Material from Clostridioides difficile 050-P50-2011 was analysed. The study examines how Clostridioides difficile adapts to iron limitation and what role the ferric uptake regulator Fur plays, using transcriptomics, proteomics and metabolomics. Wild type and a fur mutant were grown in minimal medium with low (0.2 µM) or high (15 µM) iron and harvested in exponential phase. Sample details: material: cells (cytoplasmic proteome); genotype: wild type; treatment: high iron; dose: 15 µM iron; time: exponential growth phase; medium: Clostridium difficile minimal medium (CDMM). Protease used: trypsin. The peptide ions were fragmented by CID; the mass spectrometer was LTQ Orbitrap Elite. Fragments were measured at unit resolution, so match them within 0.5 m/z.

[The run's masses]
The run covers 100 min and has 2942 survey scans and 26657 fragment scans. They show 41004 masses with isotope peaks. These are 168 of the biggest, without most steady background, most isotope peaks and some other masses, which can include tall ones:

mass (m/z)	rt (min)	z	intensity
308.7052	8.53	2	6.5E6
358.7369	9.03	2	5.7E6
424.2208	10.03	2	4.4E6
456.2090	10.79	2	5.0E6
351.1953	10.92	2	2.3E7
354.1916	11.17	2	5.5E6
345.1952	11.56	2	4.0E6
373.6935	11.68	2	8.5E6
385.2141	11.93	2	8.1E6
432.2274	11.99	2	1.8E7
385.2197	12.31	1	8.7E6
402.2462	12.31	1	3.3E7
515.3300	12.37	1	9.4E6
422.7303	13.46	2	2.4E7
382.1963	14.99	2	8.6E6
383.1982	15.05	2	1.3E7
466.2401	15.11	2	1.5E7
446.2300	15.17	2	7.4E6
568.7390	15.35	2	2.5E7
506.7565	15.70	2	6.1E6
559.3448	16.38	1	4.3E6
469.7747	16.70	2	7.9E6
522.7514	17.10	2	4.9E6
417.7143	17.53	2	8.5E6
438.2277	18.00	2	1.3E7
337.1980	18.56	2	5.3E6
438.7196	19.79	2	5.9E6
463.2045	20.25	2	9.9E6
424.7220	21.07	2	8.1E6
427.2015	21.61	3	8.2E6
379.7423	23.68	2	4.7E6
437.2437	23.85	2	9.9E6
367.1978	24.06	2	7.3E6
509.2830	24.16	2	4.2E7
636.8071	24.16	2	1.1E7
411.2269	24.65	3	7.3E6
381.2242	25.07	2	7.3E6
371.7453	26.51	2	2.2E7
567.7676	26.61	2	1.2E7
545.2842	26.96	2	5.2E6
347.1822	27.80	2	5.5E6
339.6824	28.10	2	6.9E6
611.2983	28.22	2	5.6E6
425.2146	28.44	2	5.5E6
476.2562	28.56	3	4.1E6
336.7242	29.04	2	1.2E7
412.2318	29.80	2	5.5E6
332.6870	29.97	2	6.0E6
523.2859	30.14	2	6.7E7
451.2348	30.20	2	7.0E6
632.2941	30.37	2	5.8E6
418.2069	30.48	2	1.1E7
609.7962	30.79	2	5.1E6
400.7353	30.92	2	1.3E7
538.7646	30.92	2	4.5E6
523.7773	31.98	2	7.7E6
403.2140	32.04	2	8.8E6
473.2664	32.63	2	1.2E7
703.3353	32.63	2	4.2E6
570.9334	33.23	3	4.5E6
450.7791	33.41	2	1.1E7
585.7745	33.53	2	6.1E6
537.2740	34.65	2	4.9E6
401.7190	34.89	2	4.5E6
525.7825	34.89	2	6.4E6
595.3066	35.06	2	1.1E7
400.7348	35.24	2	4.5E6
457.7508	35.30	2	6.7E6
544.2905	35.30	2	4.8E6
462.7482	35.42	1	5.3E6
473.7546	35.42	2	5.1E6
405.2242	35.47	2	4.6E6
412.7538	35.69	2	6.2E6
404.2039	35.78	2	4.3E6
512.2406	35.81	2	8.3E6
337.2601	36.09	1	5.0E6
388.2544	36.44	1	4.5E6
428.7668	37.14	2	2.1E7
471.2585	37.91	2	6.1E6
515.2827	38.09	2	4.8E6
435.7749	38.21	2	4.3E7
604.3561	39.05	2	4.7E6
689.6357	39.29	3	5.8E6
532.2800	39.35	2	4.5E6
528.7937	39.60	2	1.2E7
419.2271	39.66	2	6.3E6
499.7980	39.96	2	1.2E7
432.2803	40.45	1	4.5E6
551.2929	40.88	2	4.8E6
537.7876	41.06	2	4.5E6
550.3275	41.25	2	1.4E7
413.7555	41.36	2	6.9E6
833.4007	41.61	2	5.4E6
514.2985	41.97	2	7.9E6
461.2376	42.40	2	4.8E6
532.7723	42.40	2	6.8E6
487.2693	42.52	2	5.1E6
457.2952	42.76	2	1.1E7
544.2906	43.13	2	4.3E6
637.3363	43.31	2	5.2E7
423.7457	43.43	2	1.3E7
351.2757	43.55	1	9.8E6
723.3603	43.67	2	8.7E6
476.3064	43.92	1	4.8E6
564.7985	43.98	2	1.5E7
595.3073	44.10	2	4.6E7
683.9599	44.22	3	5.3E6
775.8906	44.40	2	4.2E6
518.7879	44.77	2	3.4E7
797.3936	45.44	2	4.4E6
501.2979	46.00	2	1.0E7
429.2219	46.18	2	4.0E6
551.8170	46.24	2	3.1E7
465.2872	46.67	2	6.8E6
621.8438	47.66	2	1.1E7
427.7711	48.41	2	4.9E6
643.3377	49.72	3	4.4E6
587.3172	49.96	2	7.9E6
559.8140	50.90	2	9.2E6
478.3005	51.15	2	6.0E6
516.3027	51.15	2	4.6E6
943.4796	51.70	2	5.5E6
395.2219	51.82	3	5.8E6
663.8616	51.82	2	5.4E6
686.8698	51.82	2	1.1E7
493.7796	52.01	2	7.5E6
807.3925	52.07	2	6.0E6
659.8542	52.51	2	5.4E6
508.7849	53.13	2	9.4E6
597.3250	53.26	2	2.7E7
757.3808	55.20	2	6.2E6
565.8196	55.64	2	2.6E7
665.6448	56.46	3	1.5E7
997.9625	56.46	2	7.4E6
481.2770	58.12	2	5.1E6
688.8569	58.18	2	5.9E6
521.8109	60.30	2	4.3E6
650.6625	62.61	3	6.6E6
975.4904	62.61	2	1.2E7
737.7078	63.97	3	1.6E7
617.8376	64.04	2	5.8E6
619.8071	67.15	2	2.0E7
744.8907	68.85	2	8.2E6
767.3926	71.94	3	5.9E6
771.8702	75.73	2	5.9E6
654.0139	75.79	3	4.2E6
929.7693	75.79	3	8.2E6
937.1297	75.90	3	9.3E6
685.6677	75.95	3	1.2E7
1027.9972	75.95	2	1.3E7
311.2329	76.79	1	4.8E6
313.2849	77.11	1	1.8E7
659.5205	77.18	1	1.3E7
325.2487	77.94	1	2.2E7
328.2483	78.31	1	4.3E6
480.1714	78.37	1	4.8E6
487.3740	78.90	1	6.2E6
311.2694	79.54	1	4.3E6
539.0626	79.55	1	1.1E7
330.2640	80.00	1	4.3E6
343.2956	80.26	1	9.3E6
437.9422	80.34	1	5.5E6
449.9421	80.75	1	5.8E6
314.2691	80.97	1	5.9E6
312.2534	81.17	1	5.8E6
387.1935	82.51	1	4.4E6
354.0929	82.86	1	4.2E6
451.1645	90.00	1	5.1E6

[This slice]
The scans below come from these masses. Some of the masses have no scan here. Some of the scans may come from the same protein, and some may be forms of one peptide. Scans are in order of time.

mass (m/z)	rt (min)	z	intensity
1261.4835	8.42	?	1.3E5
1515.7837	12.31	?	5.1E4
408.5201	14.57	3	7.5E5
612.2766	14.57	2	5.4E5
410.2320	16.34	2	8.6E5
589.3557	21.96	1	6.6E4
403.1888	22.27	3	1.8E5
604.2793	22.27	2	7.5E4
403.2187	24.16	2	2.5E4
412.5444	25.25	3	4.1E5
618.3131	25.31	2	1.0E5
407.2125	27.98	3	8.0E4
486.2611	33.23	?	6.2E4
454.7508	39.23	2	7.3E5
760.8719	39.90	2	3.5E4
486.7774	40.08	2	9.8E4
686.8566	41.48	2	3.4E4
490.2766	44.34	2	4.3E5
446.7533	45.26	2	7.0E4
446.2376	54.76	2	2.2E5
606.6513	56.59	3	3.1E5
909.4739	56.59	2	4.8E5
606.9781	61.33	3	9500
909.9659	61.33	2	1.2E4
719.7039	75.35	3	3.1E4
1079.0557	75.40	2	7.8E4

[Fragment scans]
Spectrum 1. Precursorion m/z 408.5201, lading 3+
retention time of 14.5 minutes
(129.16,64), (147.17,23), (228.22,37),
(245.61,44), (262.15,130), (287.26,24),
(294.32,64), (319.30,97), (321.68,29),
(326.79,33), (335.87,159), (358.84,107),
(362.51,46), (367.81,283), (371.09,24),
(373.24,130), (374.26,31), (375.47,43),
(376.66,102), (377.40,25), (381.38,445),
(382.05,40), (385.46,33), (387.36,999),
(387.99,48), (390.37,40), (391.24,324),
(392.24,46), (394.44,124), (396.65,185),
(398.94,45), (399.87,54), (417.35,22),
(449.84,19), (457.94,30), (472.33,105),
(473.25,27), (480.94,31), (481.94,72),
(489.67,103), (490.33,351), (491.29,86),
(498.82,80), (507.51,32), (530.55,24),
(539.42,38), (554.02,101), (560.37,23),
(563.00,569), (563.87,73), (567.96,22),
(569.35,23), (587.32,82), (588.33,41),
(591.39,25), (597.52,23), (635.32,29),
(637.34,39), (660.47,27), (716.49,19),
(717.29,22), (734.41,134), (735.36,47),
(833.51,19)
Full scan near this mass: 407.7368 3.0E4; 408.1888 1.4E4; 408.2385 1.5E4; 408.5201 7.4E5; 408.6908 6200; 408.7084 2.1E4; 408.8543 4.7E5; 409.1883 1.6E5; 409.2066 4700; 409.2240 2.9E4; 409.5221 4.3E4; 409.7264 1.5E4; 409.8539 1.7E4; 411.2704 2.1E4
Interpretation: VKEDDM(ox)VEDK (firm)
Protein: Pyruvate carboxylase (pycA, Q18CA4)
Peak assignments: 129.16 y1-H2O+; 147.17 y1+; 228.22 b2+; 262.15 y2+; 294.32 b5++; 319.30 y5++; 358.84 b6-H2O++; 367.81 b6++ or y6-H2O++; 373.24 y3-H2O+; 376.66 y6++; 391.24 y3+; 392.24 y3+ isotope; 417.35 b7++; 472.33 b4+; 481.94 b8++; 490.33 y4+; 491.29 y4+ isotope; 498.82 y8++; 539.42 b9++; 554.02 y9-H2O++; 563.00 y9++; 569.35 b5-H2O+; 587.32 b5+; 588.33 b5+ isotope; 637.34 y5+; 734.41 b6+; 833.51 b7+

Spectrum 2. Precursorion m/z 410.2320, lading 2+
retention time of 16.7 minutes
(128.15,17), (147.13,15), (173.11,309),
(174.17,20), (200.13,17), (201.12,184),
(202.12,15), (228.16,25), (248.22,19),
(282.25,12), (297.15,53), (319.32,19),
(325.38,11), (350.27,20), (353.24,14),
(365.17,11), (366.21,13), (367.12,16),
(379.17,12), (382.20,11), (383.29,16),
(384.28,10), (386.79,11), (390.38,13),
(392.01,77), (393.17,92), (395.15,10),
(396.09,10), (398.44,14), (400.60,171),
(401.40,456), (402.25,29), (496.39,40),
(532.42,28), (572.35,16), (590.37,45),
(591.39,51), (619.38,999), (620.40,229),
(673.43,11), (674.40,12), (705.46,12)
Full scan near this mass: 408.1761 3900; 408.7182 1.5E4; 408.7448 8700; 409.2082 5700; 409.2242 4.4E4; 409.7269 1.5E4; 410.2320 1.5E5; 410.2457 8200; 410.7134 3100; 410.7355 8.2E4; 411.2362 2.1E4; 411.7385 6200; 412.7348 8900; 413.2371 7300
Interpretation: SISNVATK (firm)
Protein: Sodium:alanine symporter (SAMEA1402366_01081, A0AB74R129)
Peak assignments: 173.11 a2+; 201.12 b2+; 401.40 parent-H2O++; 402.25 b4+; 532.42 y5+; 619.38 y6+; 620.40 y6+ isotope

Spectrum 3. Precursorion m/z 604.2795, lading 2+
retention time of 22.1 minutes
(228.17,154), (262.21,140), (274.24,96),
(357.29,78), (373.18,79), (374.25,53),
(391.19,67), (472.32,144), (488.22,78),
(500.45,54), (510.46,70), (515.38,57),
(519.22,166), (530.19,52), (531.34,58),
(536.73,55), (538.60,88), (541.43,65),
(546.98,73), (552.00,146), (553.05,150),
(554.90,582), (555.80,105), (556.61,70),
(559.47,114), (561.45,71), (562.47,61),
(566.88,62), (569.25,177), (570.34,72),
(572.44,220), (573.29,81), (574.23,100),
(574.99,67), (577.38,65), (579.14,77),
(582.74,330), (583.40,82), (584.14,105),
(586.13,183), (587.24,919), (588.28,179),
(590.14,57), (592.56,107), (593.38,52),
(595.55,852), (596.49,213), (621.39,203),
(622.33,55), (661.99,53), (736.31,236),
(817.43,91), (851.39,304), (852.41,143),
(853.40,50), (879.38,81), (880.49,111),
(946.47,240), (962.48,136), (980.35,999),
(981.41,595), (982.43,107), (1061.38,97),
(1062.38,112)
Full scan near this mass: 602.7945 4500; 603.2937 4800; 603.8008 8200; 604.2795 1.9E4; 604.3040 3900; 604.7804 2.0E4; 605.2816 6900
Compared with scan 1, this peptide measures about 15.99 Da lighter. Recurring here: that scan's b2+, b4+, b5+, y2+ and y3+. Shifted by that mass, divided by the ion's charge: scan 1's b7+ to 817.43, y5+ to 621.39, y9++ to 554.90.
Interpretation: VKEDDMVEDK (firm)
Protein: Pyruvate carboxylase (pycA, Q18CA4)
Peak assignments: 228.17 b2+; 262.21 y2+; 357.29 b3+; 373.18 y3-H2O+; 391.19 y3+; 472.32 b4+; 554.90 y9++; 569.25 b5-H2O+; 587.24 b5+; 588.28 b5+ isotope; 595.55 parent-H2O++; 621.39 y5+; 622.33 y5+ isotope; 736.31 y6+; 817.43 b7+; 851.39 y7+; 852.41 y7+ isotope; 946.47 b8+; 980.35 y8+; 981.41 y8+ isotope; 1061.38 b9+

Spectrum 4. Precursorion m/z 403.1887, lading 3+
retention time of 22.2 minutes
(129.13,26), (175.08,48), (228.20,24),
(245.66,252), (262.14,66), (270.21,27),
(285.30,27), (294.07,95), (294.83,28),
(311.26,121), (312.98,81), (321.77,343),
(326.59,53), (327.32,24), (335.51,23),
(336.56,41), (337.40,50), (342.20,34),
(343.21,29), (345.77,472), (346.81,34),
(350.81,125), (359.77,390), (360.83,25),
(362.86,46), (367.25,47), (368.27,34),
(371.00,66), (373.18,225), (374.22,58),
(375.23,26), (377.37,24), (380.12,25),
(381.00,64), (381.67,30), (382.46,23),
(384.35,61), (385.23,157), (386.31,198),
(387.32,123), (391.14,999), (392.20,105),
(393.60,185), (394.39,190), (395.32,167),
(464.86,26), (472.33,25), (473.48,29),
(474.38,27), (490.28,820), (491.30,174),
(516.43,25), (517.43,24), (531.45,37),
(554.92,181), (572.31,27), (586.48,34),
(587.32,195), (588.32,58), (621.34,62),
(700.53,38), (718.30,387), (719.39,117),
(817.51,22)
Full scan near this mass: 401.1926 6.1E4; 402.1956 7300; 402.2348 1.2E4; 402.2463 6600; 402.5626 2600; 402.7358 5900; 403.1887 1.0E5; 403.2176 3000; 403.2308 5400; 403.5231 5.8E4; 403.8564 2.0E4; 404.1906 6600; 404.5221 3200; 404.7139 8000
The same neutral mass as scan 3, in a different charge state and at about the same time. The peaks in common include that scan's b2+, b5+, b7+, y2+, y3+, y5+ and y9++.
Interpretation: VKEDDMVEDK (firm)
Protein: Pyruvate carboxylase (pycA, Q18CA4)
Peak assignments: 129.13 y1-H2O+; 228.20 b2+; 245.66 y4++; 262.14 y2+; 294.07 b5++; 311.26 y5++; 350.81 b6-H2O++; 359.77 b6++; 373.18 y3-H2O+; 391.14 y3+; 392.20 y3+ isotope; 490.28 y4+; 491.30 y4+ isotope; 554.92 y9++; 587.32 b5+; 588.32 b5+ isotope; 621.34 y5+; 718.30 b6+; 719.39 b6+ isotope; 817.51 b7+

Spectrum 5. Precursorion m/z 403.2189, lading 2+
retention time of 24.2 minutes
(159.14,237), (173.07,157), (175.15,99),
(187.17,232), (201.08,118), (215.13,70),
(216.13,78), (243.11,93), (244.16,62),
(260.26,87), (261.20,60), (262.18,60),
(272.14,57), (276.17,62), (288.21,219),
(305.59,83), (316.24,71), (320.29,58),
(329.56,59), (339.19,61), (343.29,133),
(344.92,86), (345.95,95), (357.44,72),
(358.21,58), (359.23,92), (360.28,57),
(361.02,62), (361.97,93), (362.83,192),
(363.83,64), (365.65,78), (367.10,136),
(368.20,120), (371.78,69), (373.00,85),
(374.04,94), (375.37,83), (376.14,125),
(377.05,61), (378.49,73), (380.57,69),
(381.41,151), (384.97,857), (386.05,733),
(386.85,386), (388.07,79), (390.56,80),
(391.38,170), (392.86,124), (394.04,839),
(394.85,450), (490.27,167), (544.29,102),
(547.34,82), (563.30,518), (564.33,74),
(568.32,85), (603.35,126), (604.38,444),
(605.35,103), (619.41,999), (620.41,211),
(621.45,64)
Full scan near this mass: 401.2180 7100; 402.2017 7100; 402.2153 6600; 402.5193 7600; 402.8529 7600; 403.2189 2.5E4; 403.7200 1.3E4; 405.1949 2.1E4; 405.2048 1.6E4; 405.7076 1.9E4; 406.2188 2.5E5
Interpretation: unidentified

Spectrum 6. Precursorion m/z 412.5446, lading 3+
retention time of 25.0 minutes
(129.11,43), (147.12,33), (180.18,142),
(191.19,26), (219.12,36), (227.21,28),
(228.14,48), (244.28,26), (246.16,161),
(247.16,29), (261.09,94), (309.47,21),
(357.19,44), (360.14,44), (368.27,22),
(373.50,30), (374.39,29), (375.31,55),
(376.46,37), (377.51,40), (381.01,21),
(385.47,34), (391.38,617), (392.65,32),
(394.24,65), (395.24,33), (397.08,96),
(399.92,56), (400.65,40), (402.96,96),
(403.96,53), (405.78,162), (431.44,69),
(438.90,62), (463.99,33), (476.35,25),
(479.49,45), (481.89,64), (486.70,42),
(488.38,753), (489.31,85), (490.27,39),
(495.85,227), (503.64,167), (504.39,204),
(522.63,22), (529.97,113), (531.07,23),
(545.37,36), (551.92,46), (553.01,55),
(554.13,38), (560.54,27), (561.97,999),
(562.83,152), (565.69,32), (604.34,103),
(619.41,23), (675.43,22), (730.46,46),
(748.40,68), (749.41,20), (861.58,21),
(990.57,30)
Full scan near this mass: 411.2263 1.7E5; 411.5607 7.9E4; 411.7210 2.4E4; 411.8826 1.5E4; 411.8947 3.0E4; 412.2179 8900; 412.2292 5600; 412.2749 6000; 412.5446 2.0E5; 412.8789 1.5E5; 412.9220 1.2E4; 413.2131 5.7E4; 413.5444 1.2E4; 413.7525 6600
Interpretation: IM(ox)VKEEDEVK (firm)
Protein: Pyruvate carboxylase (pycA, Q18CA4)
Peak assignments: 129.11 y1-H2O+; 147.12 y1+; 246.16 y2+; 261.09 b2+; 375.31 y3+; 431.44 b7++; 438.90 y7++; 488.38 b4+ or y8++; 495.85 b8++; 545.37 b9++; 561.97 y9++; 619.41 y5+; 748.40 y6+; 749.41 y6+ isotope; 861.58 b7+; 990.57 b8+

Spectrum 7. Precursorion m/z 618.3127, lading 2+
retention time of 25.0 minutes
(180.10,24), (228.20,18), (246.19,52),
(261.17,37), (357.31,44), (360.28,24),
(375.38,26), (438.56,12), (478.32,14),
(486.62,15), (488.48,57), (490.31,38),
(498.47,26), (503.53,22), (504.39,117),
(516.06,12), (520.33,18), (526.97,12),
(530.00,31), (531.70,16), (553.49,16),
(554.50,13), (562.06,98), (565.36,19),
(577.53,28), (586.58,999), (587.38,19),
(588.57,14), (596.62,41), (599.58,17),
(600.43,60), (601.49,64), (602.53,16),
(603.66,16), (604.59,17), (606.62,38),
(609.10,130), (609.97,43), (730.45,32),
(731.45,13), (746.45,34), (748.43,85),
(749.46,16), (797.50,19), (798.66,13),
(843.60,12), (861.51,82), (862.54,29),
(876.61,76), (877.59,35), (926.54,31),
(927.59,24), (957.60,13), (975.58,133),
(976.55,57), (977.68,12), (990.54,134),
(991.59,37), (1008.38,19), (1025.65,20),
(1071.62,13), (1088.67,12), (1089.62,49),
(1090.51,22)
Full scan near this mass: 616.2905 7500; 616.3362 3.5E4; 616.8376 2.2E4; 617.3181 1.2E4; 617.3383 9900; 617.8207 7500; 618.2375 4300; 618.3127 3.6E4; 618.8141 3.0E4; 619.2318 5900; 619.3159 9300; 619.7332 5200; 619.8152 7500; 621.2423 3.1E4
Same neutral mass as scan 6, in a different charge state and at about the same time. Shared peaks include scan 6's b2+, b7+, b8+, y2+, y3+, y6+ and y9++.
Interpretation: IM(ox)VKEEDEVK (firm)
Protein: Pyruvate carboxylase (pycA, Q18CA4)
Peak assignments: 246.19 y2+; 261.17 b2+; 357.31 y3-H2O+; 360.28 b3+; 375.38 y3+; 490.31 y4+; 562.06 y9++; 600.43 b5-NH3+; 601.49 y5-H2O+; 602.53 y5-H2O+ isotope; 609.10 parent-H2O++; 730.45 y6-H2O+; 746.45 b6+; 748.43 y6+; 749.46 y6+ isotope; 861.51 b7+; 862.54 b7+ isotope; 876.61 y7+; 877.59 y7+ isotope; 975.58 y8+; 976.55 y8+ isotope; 990.54 b8+; 991.59 b8+ isotope; 1089.62 b9+; 1090.51 b9+ isotope

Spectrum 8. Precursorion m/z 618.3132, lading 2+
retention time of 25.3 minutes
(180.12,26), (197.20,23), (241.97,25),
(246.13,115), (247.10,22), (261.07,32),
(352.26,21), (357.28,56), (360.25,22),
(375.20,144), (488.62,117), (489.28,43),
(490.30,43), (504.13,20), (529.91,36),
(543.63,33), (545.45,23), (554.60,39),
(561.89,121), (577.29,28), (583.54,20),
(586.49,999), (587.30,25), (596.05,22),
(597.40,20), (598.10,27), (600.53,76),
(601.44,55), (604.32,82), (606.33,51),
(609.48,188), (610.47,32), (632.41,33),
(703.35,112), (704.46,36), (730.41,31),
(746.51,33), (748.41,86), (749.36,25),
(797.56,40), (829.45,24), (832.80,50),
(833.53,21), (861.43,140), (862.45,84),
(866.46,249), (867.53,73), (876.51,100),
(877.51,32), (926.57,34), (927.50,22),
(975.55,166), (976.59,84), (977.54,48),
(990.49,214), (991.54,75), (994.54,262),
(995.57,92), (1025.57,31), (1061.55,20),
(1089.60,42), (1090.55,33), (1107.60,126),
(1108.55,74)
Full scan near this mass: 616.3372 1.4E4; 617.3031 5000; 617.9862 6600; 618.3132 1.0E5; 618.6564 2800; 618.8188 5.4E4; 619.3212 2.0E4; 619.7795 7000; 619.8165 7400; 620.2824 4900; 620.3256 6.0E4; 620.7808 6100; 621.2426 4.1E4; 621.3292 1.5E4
Same neutral mass as scan 6, at another charge and at about the same time. Recurring here: scan 6's b2+, b7+, b8+, y2+, y3+, y6+ and y9++.
Interpretation: IM(ox)VKEEDEVK (firm)
Protein: Pyruvate carboxylase (pycA, Q18CA4)
Peak assignments: 246.13 y2+; 261.07 b2+; 357.28 y3-H2O+; 360.25 b3+; 375.20 y3+; 488.62 y8++; 490.30 y4+; 561.89 y9++; 609.48 parent-H2O++; 730.41 y6-H2O+; 746.51 b6+; 748.41 y6+; 749.36 y6+ isotope; 861.43 b7+; 862.45 b7+ isotope; 876.51 y7+; 877.51 y7+ isotope; 975.55 y8+; 976.59 y8+ isotope; 990.49 b8+; 991.54 b8+ isotope; 1061.55 a9+; 1089.60 b9+; 1090.55 b9+ isotope

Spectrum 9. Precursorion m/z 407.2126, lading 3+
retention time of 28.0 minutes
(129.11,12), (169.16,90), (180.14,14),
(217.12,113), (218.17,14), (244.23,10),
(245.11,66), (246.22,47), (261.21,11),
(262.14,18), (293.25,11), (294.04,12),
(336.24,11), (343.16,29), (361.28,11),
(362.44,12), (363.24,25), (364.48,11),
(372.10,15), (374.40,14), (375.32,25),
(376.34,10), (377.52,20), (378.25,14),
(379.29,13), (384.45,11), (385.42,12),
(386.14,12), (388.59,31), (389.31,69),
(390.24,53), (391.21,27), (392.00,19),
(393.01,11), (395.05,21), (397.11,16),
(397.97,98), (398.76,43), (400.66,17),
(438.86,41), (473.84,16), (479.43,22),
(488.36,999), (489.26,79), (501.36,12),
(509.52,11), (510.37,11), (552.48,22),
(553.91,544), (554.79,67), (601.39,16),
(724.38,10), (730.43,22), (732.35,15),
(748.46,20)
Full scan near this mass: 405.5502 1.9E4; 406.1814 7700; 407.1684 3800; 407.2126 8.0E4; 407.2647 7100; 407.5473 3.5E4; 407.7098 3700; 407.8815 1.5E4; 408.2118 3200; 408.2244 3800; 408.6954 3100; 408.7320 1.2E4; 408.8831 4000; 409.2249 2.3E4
Compared with scan 7, the neutral mass is about 15.99 Da lighter. Recurring here: scan 7's y3+ and y6+. Shifted by that mass, divided by the ion's charge: that scan's b2+ to 245.11, b6+ to 730.43, y9++ to 553.91.
Interpretation: IMVKEEDEVK (firm)
Protein: Pyruvate carboxylase (pycA, Q18CA4)
Peak assignments: 217.12 a2+; 245.11 b2+; 375.32 y3+; 438.86 y7++; 488.36 y8++; 553.91 y9++; 730.43 b6+; 748.46 y6+

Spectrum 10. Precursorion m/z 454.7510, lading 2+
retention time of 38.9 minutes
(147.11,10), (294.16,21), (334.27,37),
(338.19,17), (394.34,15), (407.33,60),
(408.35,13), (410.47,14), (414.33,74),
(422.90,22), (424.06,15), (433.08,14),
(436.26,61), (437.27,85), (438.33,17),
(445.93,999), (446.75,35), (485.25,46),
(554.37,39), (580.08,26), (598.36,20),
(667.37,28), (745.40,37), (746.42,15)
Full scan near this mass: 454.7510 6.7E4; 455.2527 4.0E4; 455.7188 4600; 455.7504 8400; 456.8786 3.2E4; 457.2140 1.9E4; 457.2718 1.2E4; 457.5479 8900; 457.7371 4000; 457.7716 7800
Interpretation: QLLM(ox)IM(ox)K (firm)
Protein: Pyruvate carboxylase (pycA, Q18CA4)
Peak assignments: 147.11 y1+; 294.16 y2+; 334.27 y5++; 338.19 b3-NH3+; 407.33 y3+; 408.35 y3+ isotope; 445.93 parent-H2O++; 485.25 b4-NH3+; 554.37 y4+; 598.36 b5-NH3+; 667.37 y5+; 745.40 b6-NH3+; 746.42 b6-NH3+ isotope

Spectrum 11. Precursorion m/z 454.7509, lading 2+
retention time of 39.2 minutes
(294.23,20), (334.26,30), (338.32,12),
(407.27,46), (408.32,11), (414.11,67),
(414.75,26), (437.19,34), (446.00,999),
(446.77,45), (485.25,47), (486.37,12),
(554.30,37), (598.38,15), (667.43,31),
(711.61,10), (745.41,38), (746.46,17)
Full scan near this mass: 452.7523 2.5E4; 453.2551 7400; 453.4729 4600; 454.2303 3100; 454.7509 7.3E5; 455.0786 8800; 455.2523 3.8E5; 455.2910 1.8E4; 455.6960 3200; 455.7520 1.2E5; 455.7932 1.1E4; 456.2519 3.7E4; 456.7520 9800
Same precursor as scan 10 and at about the same time. Recurring here: that scan's y2+, y3+, y4+, y5+ and y5++.
Interpretation: QLLM(ox)IM(ox)K (firm)
Protein: Pyruvate carboxylase (pycA, Q18CA4)
Peak assignments: 294.23 y2+; 334.26 y5++; 407.27 y3+; 408.32 y3+ isotope; 446.00 parent-H2O++; 485.25 b4-NH3+; 486.37 b4-NH3+ isotope; 554.30 y4+; 667.43 y5+; 745.41 b6-NH3+; 746.46 b6-NH3+ isotope

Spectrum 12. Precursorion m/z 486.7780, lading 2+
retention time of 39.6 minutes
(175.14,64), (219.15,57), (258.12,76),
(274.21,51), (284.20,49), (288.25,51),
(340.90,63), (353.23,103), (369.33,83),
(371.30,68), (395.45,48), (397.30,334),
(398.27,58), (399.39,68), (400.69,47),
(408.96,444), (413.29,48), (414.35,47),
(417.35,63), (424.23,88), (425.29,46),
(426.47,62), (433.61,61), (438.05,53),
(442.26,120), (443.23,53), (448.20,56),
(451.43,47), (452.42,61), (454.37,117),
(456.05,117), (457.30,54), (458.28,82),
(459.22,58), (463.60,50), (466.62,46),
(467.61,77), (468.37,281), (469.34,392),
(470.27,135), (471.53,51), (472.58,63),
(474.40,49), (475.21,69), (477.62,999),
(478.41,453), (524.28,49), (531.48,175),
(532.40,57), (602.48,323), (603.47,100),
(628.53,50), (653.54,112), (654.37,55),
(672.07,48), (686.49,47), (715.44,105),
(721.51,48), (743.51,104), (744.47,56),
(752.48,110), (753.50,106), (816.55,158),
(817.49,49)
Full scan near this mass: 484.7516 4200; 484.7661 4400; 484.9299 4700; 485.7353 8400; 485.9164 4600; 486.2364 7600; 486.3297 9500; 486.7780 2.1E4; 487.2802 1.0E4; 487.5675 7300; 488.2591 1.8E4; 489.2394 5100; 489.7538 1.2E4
Interpretation: GVTLANEIR (firm)
Protein: CDP-glycerol:poly(Glycerophosphate) glycerophosphotransferase (BN1096_690058, A0A069AJM8)
Peak assignments: 175.14 y1+; 258.12 b3+; 288.25 y2+; 353.23 b4-H2O+; 371.30 b4+; 408.96 y7++; 417.35 y3+; 424.23 b5-H2O+; 442.26 b5+; 458.28 y8++; 477.62 parent-H2O++; 531.48 y4+; 532.40 y4+ isotope; 602.48 y5+; 603.47 y5+ isotope; 715.44 y6+; 816.55 y7+; 817.49 y7+ isotope

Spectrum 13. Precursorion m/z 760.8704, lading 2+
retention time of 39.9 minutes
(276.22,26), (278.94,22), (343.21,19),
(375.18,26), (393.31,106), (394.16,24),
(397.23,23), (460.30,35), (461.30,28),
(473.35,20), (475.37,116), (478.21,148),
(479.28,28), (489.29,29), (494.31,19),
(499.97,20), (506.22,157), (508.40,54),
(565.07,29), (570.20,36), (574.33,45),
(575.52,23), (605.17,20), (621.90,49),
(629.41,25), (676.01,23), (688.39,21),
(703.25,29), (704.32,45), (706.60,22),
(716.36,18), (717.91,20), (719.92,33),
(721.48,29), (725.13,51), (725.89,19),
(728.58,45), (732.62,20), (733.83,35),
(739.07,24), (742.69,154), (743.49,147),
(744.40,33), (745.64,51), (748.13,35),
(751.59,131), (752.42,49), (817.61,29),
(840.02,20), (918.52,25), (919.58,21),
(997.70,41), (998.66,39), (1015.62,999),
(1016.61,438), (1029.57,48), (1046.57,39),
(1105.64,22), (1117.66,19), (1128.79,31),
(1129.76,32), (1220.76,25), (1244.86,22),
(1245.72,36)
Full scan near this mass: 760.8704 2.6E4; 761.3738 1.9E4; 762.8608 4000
Interpretation: YDNLPTNEVAQTR (firm)
Protein: CDP-glycerol:poly(Glycerophosphate) glycerophosphotransferase (BN1096_690058, A0A069AJM8)
Peak assignments: 276.22 y2+; 375.18 b3-H2O+; 393.31 b3+; 394.16 b3+ isotope; 475.37 y4+; 478.21 a4+; 489.29 b4-NH3+; 506.22 b4+; 574.33 y5+; 704.32 b6+; 751.59 parent-H2O++; 817.61 y7+; 918.52 y8+; 997.70 y9-H2O+; 1015.62 y9+; 1016.61 y9+ isotope; 1029.57 b9-NH3+; 1046.57 b9+; 1117.66 b10+; 1128.79 y10+; 1245.72 b11+

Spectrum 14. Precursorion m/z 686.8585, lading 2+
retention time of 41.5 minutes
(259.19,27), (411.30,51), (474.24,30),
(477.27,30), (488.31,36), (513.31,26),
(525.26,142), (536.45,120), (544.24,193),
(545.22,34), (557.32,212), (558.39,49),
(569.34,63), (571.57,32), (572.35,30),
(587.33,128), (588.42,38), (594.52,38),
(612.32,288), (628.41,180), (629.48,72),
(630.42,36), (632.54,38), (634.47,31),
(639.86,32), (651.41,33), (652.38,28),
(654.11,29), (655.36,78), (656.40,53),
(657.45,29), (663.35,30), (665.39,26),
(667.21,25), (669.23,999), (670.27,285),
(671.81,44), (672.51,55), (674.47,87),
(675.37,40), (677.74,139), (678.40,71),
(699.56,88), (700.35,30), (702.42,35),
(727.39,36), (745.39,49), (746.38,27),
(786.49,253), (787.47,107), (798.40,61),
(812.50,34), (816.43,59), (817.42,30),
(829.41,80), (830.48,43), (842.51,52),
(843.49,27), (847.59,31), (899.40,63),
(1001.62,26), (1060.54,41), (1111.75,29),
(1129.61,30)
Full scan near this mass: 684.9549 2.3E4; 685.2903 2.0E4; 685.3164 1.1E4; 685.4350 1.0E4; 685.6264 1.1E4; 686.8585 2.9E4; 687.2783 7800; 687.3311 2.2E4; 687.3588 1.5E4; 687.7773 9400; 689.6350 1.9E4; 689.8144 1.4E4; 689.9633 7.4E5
Interpretation: GEADTISAAPVSVR (good)
Protein: Cell wall-binding repeat-containing protein (KRQ00_000341, A0A9P4DBS7)
Peak assignments: 474.24 b5+; 557.32 y5+; 569.34 b6-H2O+; 587.33 b6+; 588.42 b6+ isotope; 628.41 y6+; 629.48 y6+ isotope; 674.47 b7+; 675.37 b7+ isotope; 677.74 parent-H2O++; 699.56 y7+; 727.39 b8-H2O+; 745.39 b8+; 746.38 b8+ isotope; 786.49 y8+; 787.47 y8+ isotope; 798.40 b9-H2O+; 816.43 b9+; 817.42 b9+ isotope

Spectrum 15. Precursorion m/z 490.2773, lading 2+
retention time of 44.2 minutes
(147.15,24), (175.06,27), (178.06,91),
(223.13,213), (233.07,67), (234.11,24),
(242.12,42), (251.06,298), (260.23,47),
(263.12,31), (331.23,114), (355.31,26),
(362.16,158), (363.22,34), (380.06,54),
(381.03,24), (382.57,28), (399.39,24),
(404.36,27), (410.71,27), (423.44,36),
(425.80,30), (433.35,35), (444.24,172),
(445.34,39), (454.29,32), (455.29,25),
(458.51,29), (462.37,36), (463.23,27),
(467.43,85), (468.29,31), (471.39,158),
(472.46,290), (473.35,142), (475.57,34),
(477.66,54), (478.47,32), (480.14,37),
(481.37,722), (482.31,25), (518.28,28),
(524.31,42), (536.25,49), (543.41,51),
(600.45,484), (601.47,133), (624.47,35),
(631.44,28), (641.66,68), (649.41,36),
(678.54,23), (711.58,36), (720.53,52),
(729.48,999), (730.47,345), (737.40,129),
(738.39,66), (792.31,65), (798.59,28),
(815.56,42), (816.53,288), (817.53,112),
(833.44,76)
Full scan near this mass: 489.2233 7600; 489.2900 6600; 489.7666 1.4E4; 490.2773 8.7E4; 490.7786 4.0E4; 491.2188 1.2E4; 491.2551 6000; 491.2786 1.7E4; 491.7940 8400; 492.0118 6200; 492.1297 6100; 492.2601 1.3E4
Interpretation: YSEGVLAIK (firm)
Protein: Sodium:alanine symporter (SAMEA1402366_01081, A0AB74R129)
Peak assignments: 147.15 y1+; 223.13 a2+; 233.07 b2-H2O+; 251.06 b2+; 260.23 y2+; 331.23 y3+; 362.16 b3-H2O+; 363.22 b3-H2O+ isotope; 380.06 b3+; 444.24 y4+; 445.34 y4+ isotope; 481.37 parent-H2O++; 518.28 b5-H2O+; 536.25 b5+; 543.41 y5+; 600.45 y6+; 601.47 y6+ isotope; 649.41 b6+; 729.48 y7+; 730.47 y7+ isotope; 816.53 y8+; 817.53 y8+ isotope; 833.44 b8+

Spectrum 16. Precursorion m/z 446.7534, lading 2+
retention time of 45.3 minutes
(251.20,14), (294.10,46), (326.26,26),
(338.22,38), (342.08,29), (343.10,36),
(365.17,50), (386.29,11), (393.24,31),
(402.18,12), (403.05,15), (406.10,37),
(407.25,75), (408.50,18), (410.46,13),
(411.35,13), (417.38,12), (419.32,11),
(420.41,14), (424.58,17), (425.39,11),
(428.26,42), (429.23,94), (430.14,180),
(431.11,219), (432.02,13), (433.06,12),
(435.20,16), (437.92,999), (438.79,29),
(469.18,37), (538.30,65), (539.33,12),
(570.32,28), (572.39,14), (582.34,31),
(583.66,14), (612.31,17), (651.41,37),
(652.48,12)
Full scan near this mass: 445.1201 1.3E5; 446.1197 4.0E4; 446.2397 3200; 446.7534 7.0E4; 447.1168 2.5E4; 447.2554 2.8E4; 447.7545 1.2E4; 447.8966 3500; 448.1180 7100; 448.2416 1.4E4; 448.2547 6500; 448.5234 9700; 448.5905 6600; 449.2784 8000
Relative to scan 11, this peptide measures about 16.00 Da lighter. The peaks in common include that scan's y2+ and y3+. Moved by the same mass, divided by the ion's charge: that scan's y4+ to 538.30, y5+ to 651.41, y5++ to 326.26.
Interpretation: QLLMIM(ox)K (firm)
Protein: Pyruvate carboxylase (pycA, Q18CA4)
Peak assignments: 294.10 y2+; 326.26 y5++; 338.22 b3-NH3+; 407.25 y3+; 437.92 parent-H2O++; 469.18 b4-NH3+; 538.30 y4+; 539.33 y4+ isotope; 582.34 b5-NH3+; 651.41 y5+; 652.48 y5+ isotope

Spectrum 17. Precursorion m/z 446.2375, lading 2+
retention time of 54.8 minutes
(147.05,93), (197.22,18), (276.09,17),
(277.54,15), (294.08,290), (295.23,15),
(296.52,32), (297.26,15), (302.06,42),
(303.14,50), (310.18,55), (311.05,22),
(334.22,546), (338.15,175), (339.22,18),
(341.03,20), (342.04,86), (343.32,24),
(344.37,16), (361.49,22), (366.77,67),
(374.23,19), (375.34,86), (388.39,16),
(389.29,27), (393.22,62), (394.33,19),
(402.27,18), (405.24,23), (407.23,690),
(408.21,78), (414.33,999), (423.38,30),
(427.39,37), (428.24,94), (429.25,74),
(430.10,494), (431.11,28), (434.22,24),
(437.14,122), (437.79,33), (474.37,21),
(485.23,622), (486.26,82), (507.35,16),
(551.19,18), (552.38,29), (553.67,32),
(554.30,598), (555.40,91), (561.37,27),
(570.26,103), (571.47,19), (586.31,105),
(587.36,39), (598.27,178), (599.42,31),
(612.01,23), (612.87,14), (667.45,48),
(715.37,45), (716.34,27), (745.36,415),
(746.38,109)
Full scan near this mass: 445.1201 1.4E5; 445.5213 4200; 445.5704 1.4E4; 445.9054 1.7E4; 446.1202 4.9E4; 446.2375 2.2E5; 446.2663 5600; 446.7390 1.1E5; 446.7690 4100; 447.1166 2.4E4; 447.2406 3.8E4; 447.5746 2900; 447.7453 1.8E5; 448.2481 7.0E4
Relative to scan 11, the neutral mass is about 17.03 Da lighter. Shared peaks include scan 11's y2+, y3+, y4+, y5+ and y5++.
Interpretation: (pyro)-QLLM(ox)IM(ox)K (firm)
Protein: Pyruvate carboxylase (pycA, Q18CA4)
Peak assignments: 147.05 y1+; 294.08 y2+; 310.18 a3+; 334.22 y5++; 338.15 b3+; 389.29 y3-H2O+; 407.23 y3+; 408.21 y3+ isotope; 437.14 parent-H2O++; 485.23 b4+; 486.26 b4+ isotope; 554.30 y4+; 555.40 y4+ isotope; 570.26 a5+; 598.27 b5+; 599.42 b5+ isotope; 667.45 y5+; 745.36 b6+; 746.38 b6+ isotope

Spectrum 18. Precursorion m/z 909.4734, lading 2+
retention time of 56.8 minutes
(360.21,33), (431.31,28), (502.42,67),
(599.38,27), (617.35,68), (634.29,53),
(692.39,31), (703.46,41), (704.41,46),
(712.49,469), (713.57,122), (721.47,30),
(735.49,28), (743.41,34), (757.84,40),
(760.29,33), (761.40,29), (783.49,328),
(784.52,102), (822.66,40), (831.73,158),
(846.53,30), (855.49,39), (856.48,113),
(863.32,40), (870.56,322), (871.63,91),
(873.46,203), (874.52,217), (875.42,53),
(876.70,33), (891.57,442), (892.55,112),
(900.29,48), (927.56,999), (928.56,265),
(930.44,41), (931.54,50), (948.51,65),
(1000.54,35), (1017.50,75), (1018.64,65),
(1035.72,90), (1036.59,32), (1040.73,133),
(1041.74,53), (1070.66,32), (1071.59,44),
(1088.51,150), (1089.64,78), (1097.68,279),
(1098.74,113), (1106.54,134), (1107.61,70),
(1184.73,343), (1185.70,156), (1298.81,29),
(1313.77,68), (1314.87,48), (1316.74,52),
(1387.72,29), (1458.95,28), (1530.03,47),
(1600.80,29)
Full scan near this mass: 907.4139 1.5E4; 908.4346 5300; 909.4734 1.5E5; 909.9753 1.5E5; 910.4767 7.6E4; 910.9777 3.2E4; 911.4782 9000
Interpretation: GVFSNESGLGSAPIAAAAAK (firm)
Protein: Sodium:alanine symporter (SAMEA1402366_01081, A0AB74R129)
Peak assignments: 360.21 y4+; 431.31 y5+; 502.42 y6+; 617.35 b6-NH3+; 634.29 b6+; 703.46 b7-H2O+; 704.41 b7-NH3+; 712.49 y8+; 713.57 y8+ isotope; 721.47 b7+; 760.29 b8-H2O+; 783.49 y9+; 784.52 y9+ isotope; 831.73 y18++; 870.56 y10+; 871.63 y10+ isotope; 873.46 b9-H2O+; 874.52 b9-NH3+; 875.42 b9-NH3+ isotope; 891.57 b9+; 892.55 b9+ isotope; 927.56 y11+; 928.56 y11+ isotope; 930.44 b10-H2O+; 931.54 b10-NH3+; 948.51 b10+; 1017.50 b11-H2O+; 1035.72 b11+; 1036.59 b11+ isotope; 1040.73 y12+; 1041.74 y12+ isotope; 1088.51 b12-H2O+; 1097.68 y13+; 1098.74 y13+ isotope; 1106.54 b12+; 1107.61 b12+ isotope; 1184.73 y14+; 1185.70 y14+ isotope; 1298.81 b14-H2O+; 1313.77 y15+; 1314.87 y15+ isotope; 1316.74 b14+; 1387.72 b15+; 1600.80 b18+

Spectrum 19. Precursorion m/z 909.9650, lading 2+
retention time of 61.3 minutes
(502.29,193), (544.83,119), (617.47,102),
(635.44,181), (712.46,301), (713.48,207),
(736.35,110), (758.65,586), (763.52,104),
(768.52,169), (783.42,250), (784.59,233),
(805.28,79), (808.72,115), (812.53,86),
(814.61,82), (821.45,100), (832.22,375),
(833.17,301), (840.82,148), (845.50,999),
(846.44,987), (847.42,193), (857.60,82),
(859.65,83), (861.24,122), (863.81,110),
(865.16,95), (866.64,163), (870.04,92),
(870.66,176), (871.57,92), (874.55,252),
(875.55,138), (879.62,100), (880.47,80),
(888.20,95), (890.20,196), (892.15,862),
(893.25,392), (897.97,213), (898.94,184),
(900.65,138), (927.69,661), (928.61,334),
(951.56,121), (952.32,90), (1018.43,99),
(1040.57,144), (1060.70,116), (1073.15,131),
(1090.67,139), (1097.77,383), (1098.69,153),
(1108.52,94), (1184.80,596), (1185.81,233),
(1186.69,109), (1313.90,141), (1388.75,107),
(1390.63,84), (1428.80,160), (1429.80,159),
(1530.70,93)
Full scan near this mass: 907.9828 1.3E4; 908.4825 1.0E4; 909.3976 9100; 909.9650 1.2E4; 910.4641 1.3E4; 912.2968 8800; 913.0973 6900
Relative to scan 18, the neutral mass is about 0.98 Da heavier. Shared peaks include that scan's y9+, y10+, y11+, y12+, y13+, y14+, y15+ and y18++.
Interpretation: GVFSN(deam)ESGLGSAPIAAAAAK (firm)
Protein: Sodium:alanine symporter (SAMEA1402366_01081, A0AB74R129)
Peak assignments: 502.29 y6+; 617.47 b6-H2O+; 635.44 b6+; 712.46 y8+; 758.65 y17++; 783.42 y9+; 832.22 y18++; 870.66 y10+; 871.57 y10+ isotope; 874.55 b9-H2O+; 927.69 y11+; 928.61 y11+ isotope; 1018.43 b11-H2O+; 1040.57 y12+; 1090.67 b12-NH3+; 1097.77 y13+; 1098.69 y13+ isotope; 1184.80 y14+; 1185.81 y14+ isotope; 1313.90 y15+; 1388.75 b15+; 1428.80 y16+; 1429.80 y16+ isotope; 1530.70 b17+

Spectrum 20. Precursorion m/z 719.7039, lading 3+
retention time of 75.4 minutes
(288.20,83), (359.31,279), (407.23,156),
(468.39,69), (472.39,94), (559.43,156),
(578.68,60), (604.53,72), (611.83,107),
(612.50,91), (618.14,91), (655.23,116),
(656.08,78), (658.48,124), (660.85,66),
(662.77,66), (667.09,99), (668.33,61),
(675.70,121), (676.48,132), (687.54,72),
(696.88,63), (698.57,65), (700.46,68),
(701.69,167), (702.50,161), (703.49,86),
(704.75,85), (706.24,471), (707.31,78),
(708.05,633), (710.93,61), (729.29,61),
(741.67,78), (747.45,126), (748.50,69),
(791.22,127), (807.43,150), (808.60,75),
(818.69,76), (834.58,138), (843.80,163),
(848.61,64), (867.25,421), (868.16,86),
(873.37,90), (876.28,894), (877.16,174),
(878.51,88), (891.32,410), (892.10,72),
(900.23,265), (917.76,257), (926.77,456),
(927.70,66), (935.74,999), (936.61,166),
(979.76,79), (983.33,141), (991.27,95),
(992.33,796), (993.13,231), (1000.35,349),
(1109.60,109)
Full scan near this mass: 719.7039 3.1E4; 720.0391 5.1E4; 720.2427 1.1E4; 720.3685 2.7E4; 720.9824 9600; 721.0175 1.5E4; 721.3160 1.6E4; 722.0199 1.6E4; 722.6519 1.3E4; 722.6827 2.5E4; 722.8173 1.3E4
Interpretation: SAFTPTAATGGFLGATM(ox)SLAIR (firm)
Protein: Sodium:alanine symporter (SAMEA1402366_01081, A0AB74R129)
Peak assignments: 288.20 y2+ or b3-H2O+; 359.31 y3+; 407.23 b4+; 468.39 y9++; 472.39 y4+; 559.43 y5+; 611.83 b13++; 655.23 y13++; 667.09 b15-H2O++; 676.48 b7+; 696.88 y14-H2O++; 706.24 y14++ or y6+; 741.67 y15++; 747.45 b8+; 748.50 b8+ isotope; 807.43 y7+; 808.60 y7+ isotope; 834.58 b18-H2O++; 843.80 b18++; 848.61 b9+; 867.25 y18-H2O++; 876.28 y18++; 878.51 y8+; 891.32 b19-H2O++; 900.23 b19++; 926.77 y19++; 935.74 b20++ or y9+; 983.33 b21-H2O++; 992.33 b21++; 1000.35 y20++; 1109.60 b12+

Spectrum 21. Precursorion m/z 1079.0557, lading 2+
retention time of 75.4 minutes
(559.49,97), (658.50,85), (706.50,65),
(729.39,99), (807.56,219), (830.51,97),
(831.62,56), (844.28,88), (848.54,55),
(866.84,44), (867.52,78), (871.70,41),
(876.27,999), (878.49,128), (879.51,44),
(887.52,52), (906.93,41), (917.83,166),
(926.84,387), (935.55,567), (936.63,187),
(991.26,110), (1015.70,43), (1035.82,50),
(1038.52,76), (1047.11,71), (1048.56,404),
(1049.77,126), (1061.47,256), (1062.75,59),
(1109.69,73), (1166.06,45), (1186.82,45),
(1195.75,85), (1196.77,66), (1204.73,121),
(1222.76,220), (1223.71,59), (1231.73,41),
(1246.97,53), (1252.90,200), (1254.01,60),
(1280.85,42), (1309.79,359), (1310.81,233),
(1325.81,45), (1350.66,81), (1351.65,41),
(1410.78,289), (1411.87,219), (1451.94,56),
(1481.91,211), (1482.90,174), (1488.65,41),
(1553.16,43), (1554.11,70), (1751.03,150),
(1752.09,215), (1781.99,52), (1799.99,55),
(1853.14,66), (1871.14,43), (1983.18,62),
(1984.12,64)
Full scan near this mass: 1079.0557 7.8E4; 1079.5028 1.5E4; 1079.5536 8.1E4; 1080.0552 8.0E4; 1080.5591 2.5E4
The same neutral mass as scan 20, at another charge and at about the same time. Shared peaks include scan 20's b9+, b12+, y5+, y7+, y8+, y18++ and y19++.
Interpretation: SAFTPTAATGGFLGATM(ox)SLAIR (firm)
Protein: Sodium:alanine symporter (SAMEA1402366_01081, A0AB74R129)
Peak assignments: 559.49 y5+; 658.50 b7-H2O+; 706.50 y6+; 729.39 b8-H2O+; 807.56 y7+; 830.51 b9-H2O+; 831.62 b9-H2O+ isotope; 848.54 b9+; 876.27 y18++; 878.49 y8+; 879.51 y8+ isotope; 887.52 b10-H2O+; 926.84 y19++; 935.55 y9+; 936.63 y9+ isotope; 991.26 y20-H2O++; 1035.82 y21++; 1048.56 y10+; 1109.69 b12+; 1195.75 y11+; 1196.77 y11+ isotope; 1204.73 b13-H2O+; 1222.76 b13+; 1223.71 b13+ isotope; 1252.90 y12+; 1254.01 y12+ isotope; 1309.79 y13+; 1310.81 y13+ isotope; 1350.66 b15+; 1351.65 b15+ isotope; 1410.78 y14+; 1411.87 y14+ isotope; 1451.94 b16+; 1481.91 y15+; 1482.90 y15+ isotope; 1751.03 y18+; 1781.99 b19-NH3+; 1983.18 b21+; 1984.12 b21+ isotope

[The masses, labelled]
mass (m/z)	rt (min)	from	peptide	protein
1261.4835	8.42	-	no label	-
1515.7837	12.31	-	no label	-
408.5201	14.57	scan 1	VKEDDM(ox)VEDK	pycA
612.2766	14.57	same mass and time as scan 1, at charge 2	VKEDDM(ox)VEDK	pycA
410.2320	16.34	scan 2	SISNVATK	Sodium:alanine symporter (A0AB74R129)
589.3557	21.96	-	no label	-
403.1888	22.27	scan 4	VKEDDMVEDK	pycA
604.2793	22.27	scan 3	VKEDDMVEDK	pycA
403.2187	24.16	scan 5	no label	-
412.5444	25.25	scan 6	IM(ox)VKEEDEVK	pycA
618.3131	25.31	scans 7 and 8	IM(ox)VKEEDEVK	pycA
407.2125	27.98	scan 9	IMVKEEDEVK	pycA
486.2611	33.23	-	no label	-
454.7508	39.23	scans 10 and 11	QLLM(ox)IM(ox)K	pycA
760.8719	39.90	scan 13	YDNLPTNEVAQTR	CDP-glycerol:poly(Glycerophosphate) glycerophosphotransferase (A0A069AJM8)
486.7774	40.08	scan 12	GVTLANEIR	CDP-glycerol:poly(Glycerophosphate) glycerophosphotransferase (A0A069AJM8)
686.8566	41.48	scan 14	GEADTISAAPVSVR	Cell wall-binding repeat-containing protein (A0A9P4DBS7)
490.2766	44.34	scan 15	YSEGVLAIK	Sodium:alanine symporter (A0AB74R129)
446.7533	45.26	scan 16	QLLMIM(ox)K	pycA
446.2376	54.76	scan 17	(pyro)-QLLM(ox)IM(ox)K	pycA
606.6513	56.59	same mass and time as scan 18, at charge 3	GVFSNESGLGSAPIAAAAAK	Sodium:alanine symporter (A0AB74R129)
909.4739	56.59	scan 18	GVFSNESGLGSAPIAAAAAK	Sodium:alanine symporter (A0AB74R129)
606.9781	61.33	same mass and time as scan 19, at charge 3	GVFSN(deam)ESGLGSAPIAAAAAK	Sodium:alanine symporter (A0AB74R129)
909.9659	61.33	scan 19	GVFSN(deam)ESGLGSAPIAAAAAK	Sodium:alanine symporter (A0AB74R129)
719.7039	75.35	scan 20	SAFTPTAATGGFLGATM(ox)SLAIR	Sodium:alanine symporter (A0AB74R129)
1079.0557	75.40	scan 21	SAFTPTAATGGFLGATM(ox)SLAIR	Sodium:alanine symporter (A0AB74R129)

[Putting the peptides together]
- Scans 1, 3, 4, 6, 7, 8, 9, 10, 11, 16 and 17: 3 peptides of Pyruvate carboxylase (pycA, Q18CA4). These scans cover residues 1088-1097 and 1127-1143 of its 1143 residues.
- Scans 2, 15, 18, 19, 20 and 21: 4 peptides of Sodium:alanine symporter (SAMEA1402366_01081, A0AB74R129). These scans cover residues 109-117, 204-211, 245-266 and 272-291 of its 455 residues.
- Scans 12 and 13: 2 peptides of CDP-glycerol:poly(Glycerophosphate) glycerophosphotransferase (BN1096_690058, A0A069AJM8). These scans cover residues 194-206 and 284-292 of its 396 residues.